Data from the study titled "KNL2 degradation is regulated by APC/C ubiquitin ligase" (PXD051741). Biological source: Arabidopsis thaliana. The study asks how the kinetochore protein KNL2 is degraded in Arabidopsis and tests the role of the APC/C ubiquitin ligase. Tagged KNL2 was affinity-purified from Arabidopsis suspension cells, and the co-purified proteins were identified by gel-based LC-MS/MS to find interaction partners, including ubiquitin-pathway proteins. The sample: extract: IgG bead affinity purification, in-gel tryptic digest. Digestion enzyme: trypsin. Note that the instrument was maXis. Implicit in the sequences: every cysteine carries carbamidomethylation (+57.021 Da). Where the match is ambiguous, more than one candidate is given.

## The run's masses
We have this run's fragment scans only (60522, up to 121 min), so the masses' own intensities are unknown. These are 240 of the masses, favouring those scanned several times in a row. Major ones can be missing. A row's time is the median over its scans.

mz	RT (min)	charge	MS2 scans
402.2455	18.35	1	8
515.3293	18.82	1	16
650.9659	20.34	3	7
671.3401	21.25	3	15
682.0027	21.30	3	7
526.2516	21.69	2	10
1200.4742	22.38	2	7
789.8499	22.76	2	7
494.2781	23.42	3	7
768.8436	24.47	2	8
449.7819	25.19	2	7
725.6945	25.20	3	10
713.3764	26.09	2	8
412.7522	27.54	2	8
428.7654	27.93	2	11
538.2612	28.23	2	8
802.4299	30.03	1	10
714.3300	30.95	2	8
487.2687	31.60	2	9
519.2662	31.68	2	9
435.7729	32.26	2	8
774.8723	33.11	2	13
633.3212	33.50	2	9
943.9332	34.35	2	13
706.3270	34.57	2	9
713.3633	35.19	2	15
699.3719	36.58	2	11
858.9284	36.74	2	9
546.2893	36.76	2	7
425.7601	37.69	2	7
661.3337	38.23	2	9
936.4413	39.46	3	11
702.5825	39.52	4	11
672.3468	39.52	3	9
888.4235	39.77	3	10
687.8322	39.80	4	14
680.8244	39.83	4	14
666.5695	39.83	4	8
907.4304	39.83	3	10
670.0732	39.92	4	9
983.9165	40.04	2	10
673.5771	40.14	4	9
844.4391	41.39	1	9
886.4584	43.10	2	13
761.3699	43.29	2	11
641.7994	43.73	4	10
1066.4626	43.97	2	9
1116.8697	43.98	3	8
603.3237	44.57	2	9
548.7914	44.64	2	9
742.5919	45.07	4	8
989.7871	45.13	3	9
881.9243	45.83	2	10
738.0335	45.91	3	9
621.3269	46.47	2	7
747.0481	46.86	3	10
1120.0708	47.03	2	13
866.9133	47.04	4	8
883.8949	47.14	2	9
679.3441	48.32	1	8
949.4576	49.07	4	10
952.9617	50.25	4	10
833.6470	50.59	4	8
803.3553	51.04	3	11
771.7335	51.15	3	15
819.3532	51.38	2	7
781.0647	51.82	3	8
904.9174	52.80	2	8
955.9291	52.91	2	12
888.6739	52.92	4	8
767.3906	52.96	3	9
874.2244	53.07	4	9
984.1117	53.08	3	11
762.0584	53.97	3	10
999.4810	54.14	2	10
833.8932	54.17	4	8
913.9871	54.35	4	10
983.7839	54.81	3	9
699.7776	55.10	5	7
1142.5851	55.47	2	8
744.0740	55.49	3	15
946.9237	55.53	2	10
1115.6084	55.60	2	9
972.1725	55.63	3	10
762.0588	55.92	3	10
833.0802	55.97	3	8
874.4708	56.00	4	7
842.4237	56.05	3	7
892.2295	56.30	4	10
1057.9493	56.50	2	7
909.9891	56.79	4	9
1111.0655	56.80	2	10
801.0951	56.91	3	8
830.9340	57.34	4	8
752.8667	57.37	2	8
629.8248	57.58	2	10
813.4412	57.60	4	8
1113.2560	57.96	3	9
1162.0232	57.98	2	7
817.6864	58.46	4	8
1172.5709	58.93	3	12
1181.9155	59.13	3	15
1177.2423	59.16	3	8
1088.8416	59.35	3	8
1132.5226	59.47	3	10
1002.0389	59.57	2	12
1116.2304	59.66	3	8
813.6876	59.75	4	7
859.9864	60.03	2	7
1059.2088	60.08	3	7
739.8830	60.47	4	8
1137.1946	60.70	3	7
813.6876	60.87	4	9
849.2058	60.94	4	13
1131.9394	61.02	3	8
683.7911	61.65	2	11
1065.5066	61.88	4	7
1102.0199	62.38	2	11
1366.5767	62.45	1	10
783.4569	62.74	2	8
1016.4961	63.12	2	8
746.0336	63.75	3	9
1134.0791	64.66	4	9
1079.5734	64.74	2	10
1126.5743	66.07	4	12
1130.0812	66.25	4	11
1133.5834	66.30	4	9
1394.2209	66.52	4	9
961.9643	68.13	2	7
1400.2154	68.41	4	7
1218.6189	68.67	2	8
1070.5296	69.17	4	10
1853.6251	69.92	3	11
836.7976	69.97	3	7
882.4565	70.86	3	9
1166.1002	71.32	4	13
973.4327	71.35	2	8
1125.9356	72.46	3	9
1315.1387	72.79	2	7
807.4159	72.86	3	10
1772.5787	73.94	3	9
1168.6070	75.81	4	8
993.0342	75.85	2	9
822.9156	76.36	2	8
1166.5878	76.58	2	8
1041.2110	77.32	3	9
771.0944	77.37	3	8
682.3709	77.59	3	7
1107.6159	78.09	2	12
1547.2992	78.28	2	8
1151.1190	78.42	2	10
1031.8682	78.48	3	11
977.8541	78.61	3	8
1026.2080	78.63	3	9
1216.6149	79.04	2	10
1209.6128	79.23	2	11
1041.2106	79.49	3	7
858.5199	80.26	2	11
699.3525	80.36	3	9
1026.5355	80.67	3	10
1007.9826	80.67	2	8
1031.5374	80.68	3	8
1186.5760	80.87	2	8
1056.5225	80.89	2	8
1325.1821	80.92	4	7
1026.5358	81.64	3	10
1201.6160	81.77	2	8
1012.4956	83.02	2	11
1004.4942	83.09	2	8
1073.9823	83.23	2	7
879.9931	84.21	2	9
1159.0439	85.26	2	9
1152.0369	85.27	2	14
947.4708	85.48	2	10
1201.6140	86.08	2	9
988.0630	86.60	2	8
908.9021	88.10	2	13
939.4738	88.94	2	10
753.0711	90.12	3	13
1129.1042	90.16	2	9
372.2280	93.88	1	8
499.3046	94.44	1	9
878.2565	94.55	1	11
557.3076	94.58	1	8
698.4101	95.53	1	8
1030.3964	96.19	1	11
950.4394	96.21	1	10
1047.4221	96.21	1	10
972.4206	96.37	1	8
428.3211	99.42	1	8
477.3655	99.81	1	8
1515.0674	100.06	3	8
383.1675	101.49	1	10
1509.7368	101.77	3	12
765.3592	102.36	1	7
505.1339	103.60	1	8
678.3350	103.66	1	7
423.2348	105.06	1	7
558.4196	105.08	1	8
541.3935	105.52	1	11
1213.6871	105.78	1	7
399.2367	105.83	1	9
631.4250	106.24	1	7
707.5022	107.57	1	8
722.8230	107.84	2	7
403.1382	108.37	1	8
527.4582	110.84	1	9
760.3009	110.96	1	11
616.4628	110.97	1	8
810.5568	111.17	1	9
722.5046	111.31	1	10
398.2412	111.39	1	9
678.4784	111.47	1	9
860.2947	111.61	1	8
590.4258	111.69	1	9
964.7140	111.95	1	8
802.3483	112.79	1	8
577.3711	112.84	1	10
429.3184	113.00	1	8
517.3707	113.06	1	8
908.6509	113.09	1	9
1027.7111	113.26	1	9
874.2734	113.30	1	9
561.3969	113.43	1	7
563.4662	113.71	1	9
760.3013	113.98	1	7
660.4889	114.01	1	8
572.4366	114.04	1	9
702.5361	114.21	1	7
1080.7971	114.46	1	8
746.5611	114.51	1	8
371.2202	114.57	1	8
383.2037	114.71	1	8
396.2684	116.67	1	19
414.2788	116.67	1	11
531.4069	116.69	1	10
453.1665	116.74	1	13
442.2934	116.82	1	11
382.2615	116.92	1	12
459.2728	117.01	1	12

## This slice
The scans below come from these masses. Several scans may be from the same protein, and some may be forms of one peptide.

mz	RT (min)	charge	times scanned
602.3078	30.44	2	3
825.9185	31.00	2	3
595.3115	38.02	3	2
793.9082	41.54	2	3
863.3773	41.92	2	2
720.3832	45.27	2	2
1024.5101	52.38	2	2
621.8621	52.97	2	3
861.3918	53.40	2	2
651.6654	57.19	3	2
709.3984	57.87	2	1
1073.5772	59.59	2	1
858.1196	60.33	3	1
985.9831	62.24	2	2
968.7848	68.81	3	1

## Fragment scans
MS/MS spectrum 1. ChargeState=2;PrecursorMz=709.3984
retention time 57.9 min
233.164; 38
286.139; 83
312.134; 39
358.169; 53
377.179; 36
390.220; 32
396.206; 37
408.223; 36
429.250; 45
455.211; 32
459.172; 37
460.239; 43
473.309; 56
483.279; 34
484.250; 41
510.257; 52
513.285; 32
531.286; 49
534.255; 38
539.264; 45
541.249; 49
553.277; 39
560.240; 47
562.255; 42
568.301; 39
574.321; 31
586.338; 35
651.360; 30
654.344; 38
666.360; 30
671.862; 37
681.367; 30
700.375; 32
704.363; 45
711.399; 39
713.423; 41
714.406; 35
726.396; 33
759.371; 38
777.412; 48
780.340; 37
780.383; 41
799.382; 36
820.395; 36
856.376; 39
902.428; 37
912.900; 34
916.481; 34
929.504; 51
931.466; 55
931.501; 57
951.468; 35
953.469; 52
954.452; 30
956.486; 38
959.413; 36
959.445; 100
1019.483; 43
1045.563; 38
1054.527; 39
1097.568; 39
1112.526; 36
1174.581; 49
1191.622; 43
Peptide: ILFLDDDIVVQK (90%)
Protein: Probable galacturonosyltransferase 3 (GAUT3, Q0WQD2)
Fragment matches:
473.31 y4
931.47 y8
1174.58 y10-NH3
1191.62 y10

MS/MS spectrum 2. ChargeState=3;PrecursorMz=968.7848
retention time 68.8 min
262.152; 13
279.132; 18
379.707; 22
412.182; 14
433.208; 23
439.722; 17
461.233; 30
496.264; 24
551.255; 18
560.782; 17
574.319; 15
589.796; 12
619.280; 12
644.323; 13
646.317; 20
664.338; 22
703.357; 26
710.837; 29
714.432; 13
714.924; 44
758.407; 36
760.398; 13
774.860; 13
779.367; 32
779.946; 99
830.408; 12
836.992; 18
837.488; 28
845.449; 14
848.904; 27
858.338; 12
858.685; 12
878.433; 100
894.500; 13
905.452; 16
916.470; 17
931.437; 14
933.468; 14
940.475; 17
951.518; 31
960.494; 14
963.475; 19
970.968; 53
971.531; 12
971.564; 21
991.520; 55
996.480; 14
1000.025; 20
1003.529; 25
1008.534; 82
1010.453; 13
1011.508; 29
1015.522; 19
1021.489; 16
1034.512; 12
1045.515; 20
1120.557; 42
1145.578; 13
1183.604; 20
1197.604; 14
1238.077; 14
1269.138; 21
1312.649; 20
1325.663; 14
Peptide: DQSVLTDGDVNNEIDMLENVEIGEQK (90%)
Protein: SART-1 family protein DOT2 (DOT2, Q9LFE0)
Fragment matches:
461.23 y4
703.36 y6
1045.52 y9
916.47 y8
574.32 y5
412.18 b4-H2O
1238.08 y22 2+
644.32 b6

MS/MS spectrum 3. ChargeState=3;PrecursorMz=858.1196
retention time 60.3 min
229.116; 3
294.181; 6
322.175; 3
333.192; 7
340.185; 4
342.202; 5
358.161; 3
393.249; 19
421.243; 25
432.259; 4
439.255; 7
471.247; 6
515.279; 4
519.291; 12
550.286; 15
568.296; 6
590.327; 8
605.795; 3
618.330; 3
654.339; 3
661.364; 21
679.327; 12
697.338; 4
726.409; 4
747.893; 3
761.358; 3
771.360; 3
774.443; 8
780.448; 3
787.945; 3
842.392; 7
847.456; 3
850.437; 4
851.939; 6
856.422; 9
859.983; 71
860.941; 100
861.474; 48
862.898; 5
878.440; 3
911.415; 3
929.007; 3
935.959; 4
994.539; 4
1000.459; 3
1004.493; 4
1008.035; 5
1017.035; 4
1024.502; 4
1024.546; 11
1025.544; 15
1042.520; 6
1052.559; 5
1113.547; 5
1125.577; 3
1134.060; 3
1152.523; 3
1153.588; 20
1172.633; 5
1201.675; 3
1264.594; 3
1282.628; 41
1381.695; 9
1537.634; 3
Peptide: DLLENMEGVTSKPTIGLLTGSTPAK (90%)
Protein: DNA 3'-5' helicase (AXX17_At2g00410, A0A178W132)
Fragment matches:
661.36 y7
774.44 y8
471.25 b4
342.20 b3
1172.63 y23 2+
994.54 y20 2+
229.12 b2
929.01 y19 2+
322.18 y7-H2O 2+

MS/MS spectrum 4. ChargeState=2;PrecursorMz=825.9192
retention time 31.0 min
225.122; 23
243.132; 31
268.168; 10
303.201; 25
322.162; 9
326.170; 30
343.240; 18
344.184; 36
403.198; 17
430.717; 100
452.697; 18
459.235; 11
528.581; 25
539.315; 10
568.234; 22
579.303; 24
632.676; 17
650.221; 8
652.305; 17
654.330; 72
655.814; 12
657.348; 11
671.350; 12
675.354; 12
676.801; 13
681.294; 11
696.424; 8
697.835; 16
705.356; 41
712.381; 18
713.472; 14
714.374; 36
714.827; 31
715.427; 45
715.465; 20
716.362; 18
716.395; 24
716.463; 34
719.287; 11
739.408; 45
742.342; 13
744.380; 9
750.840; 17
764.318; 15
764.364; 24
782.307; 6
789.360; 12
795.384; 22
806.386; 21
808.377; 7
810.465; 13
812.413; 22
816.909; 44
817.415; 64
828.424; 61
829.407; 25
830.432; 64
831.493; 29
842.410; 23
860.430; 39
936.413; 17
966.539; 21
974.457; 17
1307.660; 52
Peptide: EITPDENIHEVAVGK (90%)
Protein: SART-1 family protein DOT2 (DOT2, Q9LFE0)
Fragment matches:
654.33 y12 2+
817.42 precursor-NH3 2+
1307.66 y12
739.41 y7
816.91 precursor-H2O 2+
344.18 b3
243.13 b2
326.17 b3-H2O
303.20 y3
225.12 b2-H2O
966.54 y9
782.31 b7-NH3

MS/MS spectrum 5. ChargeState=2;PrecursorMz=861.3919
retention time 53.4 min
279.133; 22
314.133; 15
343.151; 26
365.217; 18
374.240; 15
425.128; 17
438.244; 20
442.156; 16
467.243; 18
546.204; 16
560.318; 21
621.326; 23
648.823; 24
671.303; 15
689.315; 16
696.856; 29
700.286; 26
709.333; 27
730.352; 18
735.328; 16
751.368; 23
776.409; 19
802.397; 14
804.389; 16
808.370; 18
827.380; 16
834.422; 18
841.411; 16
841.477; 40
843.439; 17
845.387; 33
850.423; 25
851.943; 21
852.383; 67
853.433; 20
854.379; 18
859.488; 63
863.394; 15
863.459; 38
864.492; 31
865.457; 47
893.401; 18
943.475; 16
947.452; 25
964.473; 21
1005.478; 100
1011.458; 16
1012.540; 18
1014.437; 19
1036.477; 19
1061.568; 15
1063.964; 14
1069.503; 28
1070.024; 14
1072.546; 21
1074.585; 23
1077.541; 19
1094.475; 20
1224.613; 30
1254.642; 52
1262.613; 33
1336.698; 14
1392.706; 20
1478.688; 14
Peptide: QDSESGIGSWDWNLK (90%)
Protein: Non-lysosomal glucosylceramidase (C24_LOCUS25065, A0A5S9YEW5)
Fragment matches:
1005.48 y8
852.38 precursor-H2O 2+
1262.61 y11
560.32 y4
442.16 b4-H2O
374.24 y3
1478.69 y13

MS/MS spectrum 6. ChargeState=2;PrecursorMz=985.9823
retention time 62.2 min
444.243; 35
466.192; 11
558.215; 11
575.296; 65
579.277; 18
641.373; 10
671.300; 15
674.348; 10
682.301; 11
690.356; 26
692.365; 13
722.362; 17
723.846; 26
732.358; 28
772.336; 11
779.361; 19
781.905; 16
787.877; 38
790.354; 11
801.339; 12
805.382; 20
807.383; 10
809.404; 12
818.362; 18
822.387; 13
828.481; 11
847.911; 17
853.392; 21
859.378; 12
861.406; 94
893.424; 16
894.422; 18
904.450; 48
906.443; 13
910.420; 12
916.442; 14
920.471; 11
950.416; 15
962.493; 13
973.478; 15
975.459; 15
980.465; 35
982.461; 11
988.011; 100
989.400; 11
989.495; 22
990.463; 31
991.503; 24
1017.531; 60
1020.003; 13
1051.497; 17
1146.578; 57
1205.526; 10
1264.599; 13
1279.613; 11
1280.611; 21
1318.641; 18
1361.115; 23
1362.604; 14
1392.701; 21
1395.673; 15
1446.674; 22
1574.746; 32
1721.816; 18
Peptide: SYTNLLDLASGNFPVM[Oxidation]GR (99%)
Protein: Probable alpha,alpha-trehalose-phosphate synthase [UDP-forming] 7 (TPS7, Q9LMI0)
Fragment matches:
575.30 y5
1146.58 y11-H2O
980.47 y9
991.50 b9
1392.70 y13
1721.82 b16-H2O
894.42 y8 iso1
579.28 b5
1051.50 y10
722.36 y6
893.42 y8
692.37 b6
790.35 b7-NH3
920.47 b8
466.19 b4
1279.61 y12
807.38 b7
674.35 b6-H2O

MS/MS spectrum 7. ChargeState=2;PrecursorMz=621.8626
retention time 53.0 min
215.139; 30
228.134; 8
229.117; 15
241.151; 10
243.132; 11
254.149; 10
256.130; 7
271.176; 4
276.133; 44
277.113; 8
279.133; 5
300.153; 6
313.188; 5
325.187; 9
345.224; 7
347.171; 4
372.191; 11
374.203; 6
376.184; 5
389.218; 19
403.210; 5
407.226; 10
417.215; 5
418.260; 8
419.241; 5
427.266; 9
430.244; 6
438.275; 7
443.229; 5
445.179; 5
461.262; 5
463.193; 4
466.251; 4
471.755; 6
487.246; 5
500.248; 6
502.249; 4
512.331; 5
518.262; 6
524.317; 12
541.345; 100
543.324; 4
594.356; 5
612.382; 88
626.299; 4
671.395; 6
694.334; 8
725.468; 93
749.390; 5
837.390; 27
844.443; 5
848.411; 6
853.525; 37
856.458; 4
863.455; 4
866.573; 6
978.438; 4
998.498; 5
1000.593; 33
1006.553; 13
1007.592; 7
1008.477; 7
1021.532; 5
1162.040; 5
Peptide: EIFQLAPVGIR (99%)
Protein: Non-lysosomal glucosylceramidase (C24_LOCUS25065, A0A5S9YEW5)
Fragment matches:
541.35 y5
725.47 y7
612.38 y6
276.13 int(FQ)
853.53 y8
1000.59 y9
215.14 a2
389.22 int(IFQ)
524.32 y5-NH3
243.13 b2
372.19 b3-H2O
254.15 int(PVG)
325.19 int(APVG)
427.27 y8 2+
345.22 y3
518.26 b4
500.25 b4-H2O
313.19 int(QLA)
271.18 y5 2+

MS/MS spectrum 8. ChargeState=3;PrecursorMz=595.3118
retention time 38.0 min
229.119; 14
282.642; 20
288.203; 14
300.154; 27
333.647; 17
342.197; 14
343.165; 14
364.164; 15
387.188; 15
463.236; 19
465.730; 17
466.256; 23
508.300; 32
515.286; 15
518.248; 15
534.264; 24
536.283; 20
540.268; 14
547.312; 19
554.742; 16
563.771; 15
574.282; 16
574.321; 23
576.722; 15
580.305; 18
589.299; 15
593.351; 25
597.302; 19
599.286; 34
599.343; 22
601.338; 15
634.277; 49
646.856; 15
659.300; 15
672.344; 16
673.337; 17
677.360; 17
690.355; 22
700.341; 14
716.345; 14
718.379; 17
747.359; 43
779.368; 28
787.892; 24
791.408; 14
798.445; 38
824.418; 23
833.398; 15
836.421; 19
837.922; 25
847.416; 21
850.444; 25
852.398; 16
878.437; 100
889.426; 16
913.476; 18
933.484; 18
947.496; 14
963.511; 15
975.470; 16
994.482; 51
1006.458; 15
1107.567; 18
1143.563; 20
Peptide: IPVETHIFEGNETGIK (90%)
Protein: DNA 3'-5' helicase (AXX17_At2g00410, A0A178W132)
Fragment matches:
994.48 y9
847.42 y8
547.31 y5
1107.57 y10
677.36 b6
673.34 y12 2+
718.38 y7

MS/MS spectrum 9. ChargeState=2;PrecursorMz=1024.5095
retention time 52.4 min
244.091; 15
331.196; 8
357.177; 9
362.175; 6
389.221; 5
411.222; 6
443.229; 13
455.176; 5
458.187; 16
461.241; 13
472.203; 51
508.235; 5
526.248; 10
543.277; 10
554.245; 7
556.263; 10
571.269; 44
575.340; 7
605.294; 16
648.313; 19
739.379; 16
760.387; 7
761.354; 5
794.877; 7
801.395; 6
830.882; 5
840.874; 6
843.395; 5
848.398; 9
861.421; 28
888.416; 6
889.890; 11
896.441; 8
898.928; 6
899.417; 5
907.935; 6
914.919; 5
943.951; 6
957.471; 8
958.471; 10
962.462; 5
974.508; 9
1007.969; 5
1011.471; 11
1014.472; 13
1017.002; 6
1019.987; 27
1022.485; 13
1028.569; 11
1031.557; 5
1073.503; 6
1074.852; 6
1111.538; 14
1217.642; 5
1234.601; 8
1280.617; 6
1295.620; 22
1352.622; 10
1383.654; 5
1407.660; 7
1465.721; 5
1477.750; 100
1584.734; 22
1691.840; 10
Peptide: NEIDVPYQNDTAISVLEK (90%)
Protein: Non-lysosomal glucosylceramidase (C24_LOCUS25065, A0A5S9YEW5)
Fragment matches:
1477.75 y13
472.20 b4
571.27 b5
739.38 y13 2+
244.09 b2
543.28 a5
1691.84 y15
958.47 y17-H2O 2+
357.18 b3
575.34 y5
554.25 b5-NH3
1073.50 b9
455.18 b4-NH3
1217.64 y11

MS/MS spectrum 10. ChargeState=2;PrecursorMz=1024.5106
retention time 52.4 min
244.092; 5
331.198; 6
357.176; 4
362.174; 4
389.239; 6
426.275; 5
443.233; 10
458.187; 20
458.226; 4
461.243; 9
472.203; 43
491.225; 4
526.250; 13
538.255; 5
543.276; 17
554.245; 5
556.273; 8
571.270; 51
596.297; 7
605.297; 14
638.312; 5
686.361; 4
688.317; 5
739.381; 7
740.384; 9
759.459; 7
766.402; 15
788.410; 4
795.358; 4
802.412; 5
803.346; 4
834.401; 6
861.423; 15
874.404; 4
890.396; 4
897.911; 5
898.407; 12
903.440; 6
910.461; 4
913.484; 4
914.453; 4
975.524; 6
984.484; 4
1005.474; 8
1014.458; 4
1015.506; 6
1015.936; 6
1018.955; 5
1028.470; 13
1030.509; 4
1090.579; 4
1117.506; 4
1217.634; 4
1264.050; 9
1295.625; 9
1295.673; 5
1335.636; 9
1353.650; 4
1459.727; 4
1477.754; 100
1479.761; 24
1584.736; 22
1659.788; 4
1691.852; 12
The same precursor as scan 9 and at about the same time. Recurring here: scan 9's b2, b3, b4, b5, y11, y13, y13 2+ and y15.
Peptide: NEIDVPYQNDTAISVLEK (90%)
Protein: Non-lysosomal glucosylceramidase (C24_LOCUS25065, A0A5S9YEW5)
Fragment matches:
1477.75 y13
571.27 b5
472.20 b4
543.28 a5
1691.85 y15
739.38 y13 2+
759.46 y7
975.52 y9
389.24 y3
1015.51 precursor-H2O 2+
554.25 b5-NH3
244.09 b2
357.18 b3
1459.73 y13-H2O
1659.79 b15
1217.63 y11

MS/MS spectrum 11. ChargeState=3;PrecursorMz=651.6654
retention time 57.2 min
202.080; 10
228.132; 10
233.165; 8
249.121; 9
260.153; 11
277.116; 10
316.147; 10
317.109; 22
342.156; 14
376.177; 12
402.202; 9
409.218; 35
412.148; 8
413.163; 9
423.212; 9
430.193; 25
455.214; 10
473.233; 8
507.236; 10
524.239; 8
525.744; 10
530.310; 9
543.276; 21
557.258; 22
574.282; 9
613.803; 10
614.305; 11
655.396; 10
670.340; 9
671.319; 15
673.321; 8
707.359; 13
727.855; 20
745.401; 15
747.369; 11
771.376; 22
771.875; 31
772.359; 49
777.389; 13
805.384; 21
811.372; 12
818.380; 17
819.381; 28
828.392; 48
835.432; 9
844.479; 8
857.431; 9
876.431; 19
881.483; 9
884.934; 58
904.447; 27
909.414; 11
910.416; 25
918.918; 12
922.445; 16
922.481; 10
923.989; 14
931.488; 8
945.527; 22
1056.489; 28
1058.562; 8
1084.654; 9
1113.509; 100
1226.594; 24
Peptide: ALLNSDLIGFHTFDYAR (99%)
Protein: Probable alpha,alpha-trehalose-phosphate synthase [UDP-forming] 7 (TPS7, Q9LMI0) (or a close relative)
Fragment matches:
1113.51 y9
884.93 y15 2+
772.36 y6
828.39 y14 2+
409.22 y3
771.88 y13 2+ iso1
1056.49 y8
819.38 y14-H2O 2+
430.19 int(LNSD)
1226.59 y10
317.11 int(NSD)
771.38 y13 2+
557.26 y9 2+
727.86 y12 2+
876.43 y15-NH3 2+
671.32 y5
342.16 int(GFH)
614.31 b6
909.41 y7
316.15 int(SDL)
202.08 int(NS)
455.21 y7 2+
228.13 int(LN)
613.80 y10 2+
249.12 int(TF)
670.34 y11 2+
524.24 y4

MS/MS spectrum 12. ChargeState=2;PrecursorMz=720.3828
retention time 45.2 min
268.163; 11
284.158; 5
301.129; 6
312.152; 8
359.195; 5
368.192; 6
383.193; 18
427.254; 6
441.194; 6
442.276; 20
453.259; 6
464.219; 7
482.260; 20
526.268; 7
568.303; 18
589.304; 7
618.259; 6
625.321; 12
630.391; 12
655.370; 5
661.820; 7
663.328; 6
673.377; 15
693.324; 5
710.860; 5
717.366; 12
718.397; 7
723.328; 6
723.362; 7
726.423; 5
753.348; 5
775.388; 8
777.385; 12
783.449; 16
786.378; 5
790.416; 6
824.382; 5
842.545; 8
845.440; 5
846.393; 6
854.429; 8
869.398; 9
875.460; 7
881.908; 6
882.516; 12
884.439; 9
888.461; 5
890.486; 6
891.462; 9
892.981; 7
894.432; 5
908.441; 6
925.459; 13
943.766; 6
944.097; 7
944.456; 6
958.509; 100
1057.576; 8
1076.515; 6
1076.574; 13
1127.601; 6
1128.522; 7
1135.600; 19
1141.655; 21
Peptide: VDPAVPASLTWQR (90%)
Protein: Non-lysosomal glucosylceramidase (C24_LOCUS25065, A0A5S9YEW5)
Fragment matches:
958.51 y8
482.26 b5
383.19 b4
268.16 int(PAV)
1057.58 y9
312.15 b3
790.42 y6
284.16 a3

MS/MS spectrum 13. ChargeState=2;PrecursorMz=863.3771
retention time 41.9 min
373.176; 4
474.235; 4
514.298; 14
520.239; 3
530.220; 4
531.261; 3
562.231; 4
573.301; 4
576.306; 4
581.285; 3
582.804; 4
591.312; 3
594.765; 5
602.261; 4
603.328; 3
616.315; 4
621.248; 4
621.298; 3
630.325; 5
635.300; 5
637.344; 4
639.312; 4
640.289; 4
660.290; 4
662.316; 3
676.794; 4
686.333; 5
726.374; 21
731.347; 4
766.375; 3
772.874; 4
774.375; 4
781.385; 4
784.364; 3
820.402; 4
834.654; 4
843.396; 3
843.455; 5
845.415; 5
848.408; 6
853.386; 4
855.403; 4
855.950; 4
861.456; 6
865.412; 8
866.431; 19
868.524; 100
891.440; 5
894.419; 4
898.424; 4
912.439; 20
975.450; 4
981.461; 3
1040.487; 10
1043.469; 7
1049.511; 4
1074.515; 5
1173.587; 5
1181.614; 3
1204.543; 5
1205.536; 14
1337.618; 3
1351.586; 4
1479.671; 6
Peptide: SWTM[Oxidation]YEGEPDPELR (90%)
Protein: Non-lysosomal glucosylceramidase (C24_LOCUS25065, A0A5S9YEW5)
Fragment matches:
726.37 y6
912.44 y8
514.30 y4
1204.54 y10
894.42 y8-H2O
1351.59 y11

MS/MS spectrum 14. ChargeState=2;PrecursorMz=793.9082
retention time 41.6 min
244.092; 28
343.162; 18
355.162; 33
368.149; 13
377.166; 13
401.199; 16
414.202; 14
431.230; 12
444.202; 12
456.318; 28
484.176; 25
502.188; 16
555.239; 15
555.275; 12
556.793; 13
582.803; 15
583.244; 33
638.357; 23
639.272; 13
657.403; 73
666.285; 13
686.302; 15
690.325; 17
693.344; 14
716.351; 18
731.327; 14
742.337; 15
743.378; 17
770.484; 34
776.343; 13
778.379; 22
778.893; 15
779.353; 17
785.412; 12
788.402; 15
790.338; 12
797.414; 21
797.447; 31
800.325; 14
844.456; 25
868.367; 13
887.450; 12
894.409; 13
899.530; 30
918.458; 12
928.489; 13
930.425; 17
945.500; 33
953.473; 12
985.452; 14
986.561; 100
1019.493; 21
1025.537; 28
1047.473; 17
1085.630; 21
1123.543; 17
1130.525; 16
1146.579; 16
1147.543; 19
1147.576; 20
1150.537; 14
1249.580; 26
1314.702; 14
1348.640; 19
Peptide: ASGGGGDVSEIGAVAAIR (90%)
Protein: Ethylene receptor 2 (ETR2, Q0WPQ2)
Fragment matches:
986.56 y10
657.40 y7
770.48 y8
583.24 b8-H2O
899.53 y9
484.18 b7-H2O
1085.63 y11
502.19 b7
1314.70 y14

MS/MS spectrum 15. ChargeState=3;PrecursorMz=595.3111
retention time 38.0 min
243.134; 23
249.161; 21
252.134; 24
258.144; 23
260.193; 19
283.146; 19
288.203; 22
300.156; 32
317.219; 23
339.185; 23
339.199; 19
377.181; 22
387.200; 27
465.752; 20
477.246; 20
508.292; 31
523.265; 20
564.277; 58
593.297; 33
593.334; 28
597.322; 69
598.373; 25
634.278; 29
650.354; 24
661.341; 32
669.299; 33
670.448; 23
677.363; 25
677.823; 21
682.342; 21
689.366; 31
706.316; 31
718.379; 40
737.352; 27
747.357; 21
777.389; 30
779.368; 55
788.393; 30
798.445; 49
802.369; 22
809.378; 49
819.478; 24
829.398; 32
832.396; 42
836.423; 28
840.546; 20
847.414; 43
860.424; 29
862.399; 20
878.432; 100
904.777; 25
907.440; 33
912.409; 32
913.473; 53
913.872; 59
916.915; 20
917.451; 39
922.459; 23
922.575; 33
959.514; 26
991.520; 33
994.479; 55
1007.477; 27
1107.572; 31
Same precursor as scan 8 and at about the same time. Shared peaks include scan 8's b6, y7, y8, y9 and y10.
Peptide: IPVETHIFEGNETGIK (90%)
Protein: DNA 3'-5' helicase (AXX17_At2g00410, A0A178W132)
Fragment matches:
994.48 y9
847.41 y8
718.38 y7
829.40 y8-H2O
661.34 y6
1107.57 y10
677.36 b6
317.22 y3
339.19 b6 2+
260.19 y2

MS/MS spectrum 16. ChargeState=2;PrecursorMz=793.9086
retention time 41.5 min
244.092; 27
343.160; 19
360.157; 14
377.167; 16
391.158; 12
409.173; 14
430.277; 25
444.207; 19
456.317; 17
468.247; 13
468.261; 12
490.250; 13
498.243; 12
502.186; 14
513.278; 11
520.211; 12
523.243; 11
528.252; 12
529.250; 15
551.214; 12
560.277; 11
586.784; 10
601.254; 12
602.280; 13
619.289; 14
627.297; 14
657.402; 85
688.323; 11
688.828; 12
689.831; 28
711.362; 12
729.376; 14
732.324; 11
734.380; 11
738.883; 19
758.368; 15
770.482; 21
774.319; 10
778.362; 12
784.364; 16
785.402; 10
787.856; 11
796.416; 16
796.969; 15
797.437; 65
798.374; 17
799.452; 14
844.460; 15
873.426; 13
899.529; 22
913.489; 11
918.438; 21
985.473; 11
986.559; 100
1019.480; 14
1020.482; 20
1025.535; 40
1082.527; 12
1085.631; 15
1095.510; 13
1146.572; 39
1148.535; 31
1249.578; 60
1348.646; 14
The same precursor as scan 14 and at about the same time. Shared peaks include scan 14's b7, y7, y8, y9, y10 and y11.
Peptide: ASGGGGDVSEIGAVAAIR (90%)
Protein: Ethylene receptor 2 (ETR2, Q0WPQ2)
Fragment matches:
986.56 y10
657.40 y7
430.28 y4
899.53 y9
770.48 y8
1085.63 y11
502.19 b7
601.25 b8
785.40 precursor-NH3 2+

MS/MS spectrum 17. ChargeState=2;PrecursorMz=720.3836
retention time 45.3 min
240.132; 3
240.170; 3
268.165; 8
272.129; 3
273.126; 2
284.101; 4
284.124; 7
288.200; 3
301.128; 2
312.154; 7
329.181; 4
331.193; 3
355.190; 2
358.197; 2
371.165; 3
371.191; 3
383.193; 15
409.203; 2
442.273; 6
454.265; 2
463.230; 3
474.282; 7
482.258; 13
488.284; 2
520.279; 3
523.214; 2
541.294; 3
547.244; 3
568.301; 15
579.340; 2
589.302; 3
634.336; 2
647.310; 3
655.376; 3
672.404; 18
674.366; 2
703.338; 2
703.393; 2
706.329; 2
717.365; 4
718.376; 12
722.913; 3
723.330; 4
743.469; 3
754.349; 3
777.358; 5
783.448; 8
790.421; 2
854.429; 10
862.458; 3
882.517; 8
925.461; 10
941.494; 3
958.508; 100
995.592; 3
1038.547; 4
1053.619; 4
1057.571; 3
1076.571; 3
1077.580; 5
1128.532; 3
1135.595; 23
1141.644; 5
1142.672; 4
The same precursor as scan 12 and at about the same time. Recurring here: scan 12's b3, b4, b5, y6, y8 and y9.
Peptide: VDPAVPASLTWQR (90%)
Protein: Non-lysosomal glucosylceramidase (C24_LOCUS25065, A0A5S9YEW5)
Fragment matches:
958.51 y8
383.19 b4
482.26 b5
268.17 int(PAV)
284.12 int(DPA)
312.15 b3
941.49 y8-NH3
520.28 y9-H2O 2+
1057.57 y9
790.42 y6
703.39 y5
454.27 a5

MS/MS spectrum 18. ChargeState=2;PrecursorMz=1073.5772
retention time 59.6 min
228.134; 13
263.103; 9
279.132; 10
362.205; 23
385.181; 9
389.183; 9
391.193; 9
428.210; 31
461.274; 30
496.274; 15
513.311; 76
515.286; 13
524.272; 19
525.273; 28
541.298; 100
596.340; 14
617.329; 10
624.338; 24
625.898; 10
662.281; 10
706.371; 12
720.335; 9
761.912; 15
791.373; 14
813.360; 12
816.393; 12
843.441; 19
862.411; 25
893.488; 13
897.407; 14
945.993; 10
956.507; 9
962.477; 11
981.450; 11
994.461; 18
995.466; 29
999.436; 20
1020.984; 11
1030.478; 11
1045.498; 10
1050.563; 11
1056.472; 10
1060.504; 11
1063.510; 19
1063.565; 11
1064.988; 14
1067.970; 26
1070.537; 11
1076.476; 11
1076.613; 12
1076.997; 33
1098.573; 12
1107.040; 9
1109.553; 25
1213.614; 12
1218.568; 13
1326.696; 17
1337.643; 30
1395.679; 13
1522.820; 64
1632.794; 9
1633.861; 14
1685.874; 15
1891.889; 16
Peptide: VYVVYPVIDQSEQLPQLR (90%)
Protein: DNA 3'-5' helicase (AXX17_At2g00410, A0A178W132)
Fragment matches:
513.31 y4
1522.82 y13
461.27 b4
624.34 b5
362.21 b3
843.44 y14 2+
1326.70 y11
1685.87 y14
761.91 y13 2+
596.34 a5
1633.86 b14
1098.57 y9
1213.61 y10

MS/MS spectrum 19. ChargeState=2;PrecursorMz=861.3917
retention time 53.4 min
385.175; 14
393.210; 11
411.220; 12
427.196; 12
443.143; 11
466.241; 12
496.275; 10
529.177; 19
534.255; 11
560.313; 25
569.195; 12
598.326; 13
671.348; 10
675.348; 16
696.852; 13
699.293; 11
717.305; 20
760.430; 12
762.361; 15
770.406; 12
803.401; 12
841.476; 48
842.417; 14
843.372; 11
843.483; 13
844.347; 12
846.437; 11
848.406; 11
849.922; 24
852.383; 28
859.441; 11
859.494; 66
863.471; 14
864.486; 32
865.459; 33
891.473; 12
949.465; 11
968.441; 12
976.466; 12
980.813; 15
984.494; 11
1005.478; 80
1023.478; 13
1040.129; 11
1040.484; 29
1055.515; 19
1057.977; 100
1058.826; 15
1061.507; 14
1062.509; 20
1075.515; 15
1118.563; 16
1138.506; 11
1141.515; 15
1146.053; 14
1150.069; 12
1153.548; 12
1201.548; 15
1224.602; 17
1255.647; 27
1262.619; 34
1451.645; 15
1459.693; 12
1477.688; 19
Same precursor as scan 5 and at about the same time. Shared peaks include that scan's y4, y8 and y11.
Peptide: QDSESGIGSWDWNLK (90%)
Protein: Non-lysosomal glucosylceramidase (C24_LOCUS25065, A0A5S9YEW5)
Fragment matches:
1005.48 y8
1262.62 y11
852.38 precursor-H2O 2+
560.31 y4
717.31 b7
675.35 y5
1118.56 y9
443.14 b4-NH3
699.29 b7-H2O

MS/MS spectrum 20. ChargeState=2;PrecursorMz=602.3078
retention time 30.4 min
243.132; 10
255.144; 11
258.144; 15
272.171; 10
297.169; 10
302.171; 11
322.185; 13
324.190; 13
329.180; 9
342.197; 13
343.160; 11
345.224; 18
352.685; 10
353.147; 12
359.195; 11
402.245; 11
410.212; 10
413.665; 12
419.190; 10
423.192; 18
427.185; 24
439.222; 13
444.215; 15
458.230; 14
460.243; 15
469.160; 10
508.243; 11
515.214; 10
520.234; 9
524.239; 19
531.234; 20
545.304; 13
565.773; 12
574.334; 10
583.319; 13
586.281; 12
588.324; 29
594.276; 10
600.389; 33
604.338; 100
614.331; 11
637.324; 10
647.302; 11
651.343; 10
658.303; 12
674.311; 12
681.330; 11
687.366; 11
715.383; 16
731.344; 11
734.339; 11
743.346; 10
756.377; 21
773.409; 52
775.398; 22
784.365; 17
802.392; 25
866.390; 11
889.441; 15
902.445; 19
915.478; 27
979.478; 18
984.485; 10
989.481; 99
Peptide: TLSEGQWVQR (99%)
Protein: Non-lysosomal glucosylceramidase (C24_LOCUS25065, A0A5S9YEW5)
Fragment matches:
989.48 y8
773.41 y6
588.32 y4
756.38 y6-NH3
902.45 y7
784.37 b7-H2O
302.17 b3
402.25 y3

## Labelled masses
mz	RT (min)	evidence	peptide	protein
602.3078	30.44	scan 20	TLSEGQWVQR	Non-lysosomal glucosylceramidase (A0A5S9YEW5)
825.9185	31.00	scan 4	EITPDENIHEVAVGK	DOT2
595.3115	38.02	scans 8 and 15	IPVETHIFEGNETGIK	DNA 3'-5' helicase (A0A178W132)
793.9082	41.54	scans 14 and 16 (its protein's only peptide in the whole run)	ASGGGGDVSEIGAVAAIR	ETR2 (rests on one peptide)
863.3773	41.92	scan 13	SWTM[Oxidation]YEGEPDPELR	Non-lysosomal glucosylceramidase (A0A5S9YEW5)
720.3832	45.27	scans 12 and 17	VDPAVPASLTWQR	Non-lysosomal glucosylceramidase (A0A5S9YEW5)
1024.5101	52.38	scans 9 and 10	NEIDVPYQNDTAISVLEK	Non-lysosomal glucosylceramidase (A0A5S9YEW5)
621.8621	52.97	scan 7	EIFQLAPVGIR	Non-lysosomal glucosylceramidase (A0A5S9YEW5)
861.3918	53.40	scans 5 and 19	QDSESGIGSWDWNLK	Non-lysosomal glucosylceramidase (A0A5S9YEW5)
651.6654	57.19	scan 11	ALLNSDLIGFHTFDYAR	TPS7 (or a close relative)
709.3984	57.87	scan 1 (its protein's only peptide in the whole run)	ILFLDDDIVVQK	GAUT3 (rests on one peptide)
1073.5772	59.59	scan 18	VYVVYPVIDQSEQLPQLR	DNA 3'-5' helicase (A0A178W132)
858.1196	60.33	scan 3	DLLENMEGVTSKPTIGLLTGSTPAK	DNA 3'-5' helicase (A0A178W132)
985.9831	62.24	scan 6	SYTNLLDLASGNFPVM[Oxidation]GR	TPS7
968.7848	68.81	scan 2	DQSVLTDGDVNNEIDMLENVEIGEQK	DOT2

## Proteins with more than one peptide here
- Scans 2 and 4: 2 peptides of SART-1 family protein DOT2 (DOT2, Q9LFE0). These scans cover residues 271-296 and 611-625 of its 820 residues.
- Scans 3, 8, 15 and 18: 3 peptides of DNA 3'-5' helicase (AXX17_At2g00410, A0A178W132). These scans cover residues 592-616, 733-748 and 764-781 of its 973 residues.
- Scans 5, 7, 9, 10, 12, 13, 17, 19 and 20: 6 peptides of Non-lysosomal glucosylceramidase (C24_LOCUS25065, A0A5S9YEW5). These scans cover residues 33-45, 63-73, 168-182, 195-208, 489-506 and 592-601 of its 966 residues.
- Scans 6 and 11: 2 peptides of Probable alpha,alpha-trehalose-phosphate synthase [UDP-forming] 7 (TPS7, Q9LMI0). These scans cover residues 5-22 and 249-265 of its 851 residues. 1 of the peptides could also come from a close relative.